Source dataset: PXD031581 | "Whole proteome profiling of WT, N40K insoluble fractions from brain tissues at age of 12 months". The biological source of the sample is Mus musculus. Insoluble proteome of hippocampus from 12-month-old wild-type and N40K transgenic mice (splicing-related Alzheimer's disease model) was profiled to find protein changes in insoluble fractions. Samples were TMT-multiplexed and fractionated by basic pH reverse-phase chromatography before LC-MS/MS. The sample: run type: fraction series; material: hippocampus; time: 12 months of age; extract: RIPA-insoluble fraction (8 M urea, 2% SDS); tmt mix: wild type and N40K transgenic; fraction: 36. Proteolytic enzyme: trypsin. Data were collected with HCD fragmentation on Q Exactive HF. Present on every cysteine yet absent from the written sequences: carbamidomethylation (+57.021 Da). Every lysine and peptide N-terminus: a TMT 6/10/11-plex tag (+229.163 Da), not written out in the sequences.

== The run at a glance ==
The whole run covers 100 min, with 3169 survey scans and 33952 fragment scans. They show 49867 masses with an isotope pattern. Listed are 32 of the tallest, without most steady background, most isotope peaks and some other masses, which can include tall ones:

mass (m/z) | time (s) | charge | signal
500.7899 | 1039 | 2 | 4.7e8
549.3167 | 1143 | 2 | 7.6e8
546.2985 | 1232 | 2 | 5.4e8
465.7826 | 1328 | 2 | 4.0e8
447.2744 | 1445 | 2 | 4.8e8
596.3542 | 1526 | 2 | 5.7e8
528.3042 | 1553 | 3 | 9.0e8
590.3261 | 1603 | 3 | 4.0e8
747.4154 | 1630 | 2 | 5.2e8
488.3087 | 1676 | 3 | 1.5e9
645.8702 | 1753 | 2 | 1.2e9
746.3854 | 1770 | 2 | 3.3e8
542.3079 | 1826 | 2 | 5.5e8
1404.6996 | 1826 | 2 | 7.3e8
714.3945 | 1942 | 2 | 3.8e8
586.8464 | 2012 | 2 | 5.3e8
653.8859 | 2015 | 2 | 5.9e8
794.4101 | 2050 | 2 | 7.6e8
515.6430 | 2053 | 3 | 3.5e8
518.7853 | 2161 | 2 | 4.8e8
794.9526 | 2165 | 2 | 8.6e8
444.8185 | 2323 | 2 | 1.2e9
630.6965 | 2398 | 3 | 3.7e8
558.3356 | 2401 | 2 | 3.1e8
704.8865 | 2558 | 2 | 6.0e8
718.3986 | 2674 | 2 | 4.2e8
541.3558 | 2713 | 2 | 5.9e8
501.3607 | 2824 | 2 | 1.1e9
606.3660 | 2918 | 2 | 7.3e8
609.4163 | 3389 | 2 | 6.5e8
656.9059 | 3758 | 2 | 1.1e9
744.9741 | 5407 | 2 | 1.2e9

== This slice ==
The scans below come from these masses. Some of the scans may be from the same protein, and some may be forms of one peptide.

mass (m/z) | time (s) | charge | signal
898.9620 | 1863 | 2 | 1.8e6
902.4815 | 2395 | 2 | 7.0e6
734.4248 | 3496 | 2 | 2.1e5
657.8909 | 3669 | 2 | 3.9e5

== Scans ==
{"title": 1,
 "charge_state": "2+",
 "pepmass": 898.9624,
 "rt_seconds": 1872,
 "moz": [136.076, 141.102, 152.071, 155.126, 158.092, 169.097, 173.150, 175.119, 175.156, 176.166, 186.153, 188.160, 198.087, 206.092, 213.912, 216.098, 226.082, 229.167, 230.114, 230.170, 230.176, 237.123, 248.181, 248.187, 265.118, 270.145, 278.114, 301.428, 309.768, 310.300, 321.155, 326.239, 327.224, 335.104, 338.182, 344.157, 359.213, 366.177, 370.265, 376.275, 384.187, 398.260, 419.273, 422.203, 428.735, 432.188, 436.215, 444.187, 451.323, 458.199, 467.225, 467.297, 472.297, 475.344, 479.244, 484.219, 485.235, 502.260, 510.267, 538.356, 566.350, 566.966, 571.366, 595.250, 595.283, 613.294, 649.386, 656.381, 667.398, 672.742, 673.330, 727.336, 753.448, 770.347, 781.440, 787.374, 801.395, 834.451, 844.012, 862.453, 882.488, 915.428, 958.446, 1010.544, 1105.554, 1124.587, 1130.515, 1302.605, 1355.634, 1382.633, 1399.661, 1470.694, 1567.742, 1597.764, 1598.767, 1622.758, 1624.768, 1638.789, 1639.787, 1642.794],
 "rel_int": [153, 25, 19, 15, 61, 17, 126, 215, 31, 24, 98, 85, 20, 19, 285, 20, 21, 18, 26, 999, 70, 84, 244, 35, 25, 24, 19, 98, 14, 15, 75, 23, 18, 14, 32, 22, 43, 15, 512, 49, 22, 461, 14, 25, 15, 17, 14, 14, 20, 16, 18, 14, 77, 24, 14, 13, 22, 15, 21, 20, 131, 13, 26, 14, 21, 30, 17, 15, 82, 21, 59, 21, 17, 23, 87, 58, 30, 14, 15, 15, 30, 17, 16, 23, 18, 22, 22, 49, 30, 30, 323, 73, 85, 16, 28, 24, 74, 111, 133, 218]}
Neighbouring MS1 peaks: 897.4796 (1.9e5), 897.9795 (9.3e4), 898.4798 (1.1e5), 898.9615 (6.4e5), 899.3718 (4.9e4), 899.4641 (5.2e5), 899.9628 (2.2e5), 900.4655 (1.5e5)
Call: PAPATNTQNYATYR, 99%
Protein: Glutamate receptor 3 (Gria3, Q9Z2W9)
Fragment annotation: y1+ 175.12, y2+ 338.18, y4+ 510.27, y5+ 673.33, y6+ 787.37, y7+ 915.43, y9+ 1130.52, y11+ 1302.61, y12+ 1399.66, y13+ 1470.69, b1+ 327.22, b2+ 398.26, b4+ 566.35, b5+ 667.40, b6+ 781.44, b7+ 882.49, b8+ 1010.54, b9+ 1124.59, y1-NH3+ 158.09, y2-NH3+ 321.16, y3-NH3+ 422.20, y6-NH3+ 770.35, y12-NH3+ 1382.63, y13-NH3++ 727.34, b5-H2O+ 649.39, a2+ 370.27, a4+ 538.36, a6+ 753.45, internal PAT 270.15, internal NTQ 344.16, internal PATN 384.19, internal NTQN 458.20, internal PATNT 485.24, internal PATNTQ 613.29, imm(Y) 136.08, tag ion 230.17

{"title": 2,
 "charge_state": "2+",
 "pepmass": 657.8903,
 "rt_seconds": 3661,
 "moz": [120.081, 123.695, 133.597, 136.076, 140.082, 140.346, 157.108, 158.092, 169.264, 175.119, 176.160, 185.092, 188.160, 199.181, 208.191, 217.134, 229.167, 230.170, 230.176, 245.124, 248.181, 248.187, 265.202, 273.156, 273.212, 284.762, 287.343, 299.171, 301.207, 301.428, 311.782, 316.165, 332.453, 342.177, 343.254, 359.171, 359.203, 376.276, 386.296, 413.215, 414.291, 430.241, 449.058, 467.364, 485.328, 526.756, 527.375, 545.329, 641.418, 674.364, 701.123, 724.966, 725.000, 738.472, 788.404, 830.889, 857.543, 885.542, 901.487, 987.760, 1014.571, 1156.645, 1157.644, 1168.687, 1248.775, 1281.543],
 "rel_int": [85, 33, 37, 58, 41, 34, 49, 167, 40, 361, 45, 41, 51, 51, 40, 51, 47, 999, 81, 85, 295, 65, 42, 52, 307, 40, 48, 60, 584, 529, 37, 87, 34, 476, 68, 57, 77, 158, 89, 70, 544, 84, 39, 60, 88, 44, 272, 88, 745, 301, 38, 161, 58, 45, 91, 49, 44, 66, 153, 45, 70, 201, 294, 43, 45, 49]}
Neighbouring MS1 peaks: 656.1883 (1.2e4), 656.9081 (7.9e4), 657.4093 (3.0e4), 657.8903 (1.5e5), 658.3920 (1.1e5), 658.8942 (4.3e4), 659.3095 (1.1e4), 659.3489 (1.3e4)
Call: ALINPFAPSR, 99%
Protein: GATOR1 complex protein DEPDC5 (Depdc5, P61460)
Fragment annotation: y1+ 175.12, y3+ 359.20, y4+ 430.24, y6+ 674.36, y7+ 788.40, y8+ 901.49, y9+ 1014.57, b1+ 301.21, b2+ 414.29, b3+ 527.38, b4+ 641.42, b5+ 738.47, b6+ 885.54, y1-H2O+ 157.11, y1-NH3+ 158.09, y2-NH3+ 245.12, y3-NH3+ 342.18, y4-NH3+ 413.22, a1+ 273.21, a2+ 386.30, a6+ 857.54, internal PS 185.09, internal PFA 316.17, internal NPF 359.17, imm(F) 120.08, tag ion 230.17

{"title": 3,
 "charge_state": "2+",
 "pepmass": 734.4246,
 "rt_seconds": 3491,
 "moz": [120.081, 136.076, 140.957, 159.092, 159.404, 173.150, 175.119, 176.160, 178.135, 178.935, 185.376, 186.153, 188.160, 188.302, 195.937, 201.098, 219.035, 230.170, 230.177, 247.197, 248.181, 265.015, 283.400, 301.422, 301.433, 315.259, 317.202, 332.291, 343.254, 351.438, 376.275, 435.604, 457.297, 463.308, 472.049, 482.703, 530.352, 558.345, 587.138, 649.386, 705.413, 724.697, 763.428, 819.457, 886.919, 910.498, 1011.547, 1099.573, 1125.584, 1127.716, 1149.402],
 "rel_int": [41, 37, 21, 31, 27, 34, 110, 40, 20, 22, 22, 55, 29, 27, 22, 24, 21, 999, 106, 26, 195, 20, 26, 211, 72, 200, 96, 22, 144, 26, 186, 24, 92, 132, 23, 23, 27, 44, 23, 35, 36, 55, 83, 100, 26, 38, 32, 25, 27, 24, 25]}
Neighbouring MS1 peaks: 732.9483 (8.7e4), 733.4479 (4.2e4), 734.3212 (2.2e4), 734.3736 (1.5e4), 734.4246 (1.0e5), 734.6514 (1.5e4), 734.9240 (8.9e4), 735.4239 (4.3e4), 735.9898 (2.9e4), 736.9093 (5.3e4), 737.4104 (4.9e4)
Call: INTFNWSK, 99%
Protein: FERM, ARHGEF and pleckstrin domain-containing protein 2 (Farp2, Q91VS8)
Fragment annotation: y1+ 376.28, y2+ 463.31, y3+ 649.39, y4+ 763.43, y5+ 910.50, y6+ 1011.55, y7+ 1125.58, b1+ 343.25, b2+ 457.30, b3+ 558.35, b4+ 705.41, b5+ 819.46, a1+ 315.26, a3+ 530.35, imm(F) 120.08, imm(W) 159.09, tag ion 230.17

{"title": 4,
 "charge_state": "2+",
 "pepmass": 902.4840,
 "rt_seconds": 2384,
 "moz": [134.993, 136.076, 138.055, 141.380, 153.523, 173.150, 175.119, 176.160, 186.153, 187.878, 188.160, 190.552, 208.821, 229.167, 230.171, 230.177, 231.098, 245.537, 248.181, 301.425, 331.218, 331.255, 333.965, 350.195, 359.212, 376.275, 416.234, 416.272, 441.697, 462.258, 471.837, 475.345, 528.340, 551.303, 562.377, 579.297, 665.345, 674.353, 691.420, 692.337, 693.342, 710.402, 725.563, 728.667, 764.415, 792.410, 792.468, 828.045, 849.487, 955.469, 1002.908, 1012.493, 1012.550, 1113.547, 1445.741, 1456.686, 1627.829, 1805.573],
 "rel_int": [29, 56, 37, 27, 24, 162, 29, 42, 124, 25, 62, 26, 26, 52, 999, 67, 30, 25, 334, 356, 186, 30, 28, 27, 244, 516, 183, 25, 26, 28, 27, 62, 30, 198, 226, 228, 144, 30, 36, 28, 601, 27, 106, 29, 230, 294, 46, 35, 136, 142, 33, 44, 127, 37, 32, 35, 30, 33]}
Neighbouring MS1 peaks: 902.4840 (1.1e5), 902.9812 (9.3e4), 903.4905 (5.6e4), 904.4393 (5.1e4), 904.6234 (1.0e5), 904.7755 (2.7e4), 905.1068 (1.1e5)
Call: EGYNVYGTESVK, 99%
Protein: Glutamate receptor 3 (Gria3, Q9Z2W9)
Fragment annotation: y1+ 376.28, y2+ 475.35, y3+ 562.38, y4+ 691.42, y5+ 792.47, y6+ 849.49, y7+ 1012.55, y11+ 1445.74, b1+ 359.21, b2+ 416.23, b3+ 579.30, b4+ 693.34, b5+ 792.41, b6+ 955.47, b7+ 1012.49, b8+ 1113.55, a1+ 331.22, a3+ 551.30, a4+ 665.35, a5+ 764.42, internal TE 231.10, imm(Y) 136.08, tag ion 230.17

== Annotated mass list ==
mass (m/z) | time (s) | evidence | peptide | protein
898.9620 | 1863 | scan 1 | PAPATNTQNYATYR | Gria3
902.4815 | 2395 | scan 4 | EGYNVYGTESVK | Gria3
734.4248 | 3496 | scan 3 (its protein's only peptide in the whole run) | INTFNWSK | Farp2 (rests on one peptide)
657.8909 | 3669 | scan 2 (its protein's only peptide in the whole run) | ALINPFAPSR | Depdc5 (rests on one peptide)

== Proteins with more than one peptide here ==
- Scans 1 and 4: 2 peptides of Glutamate receptor 3 (Gria3, Q9Z2W9). These scans cover residues 862-887 of its 888 residues.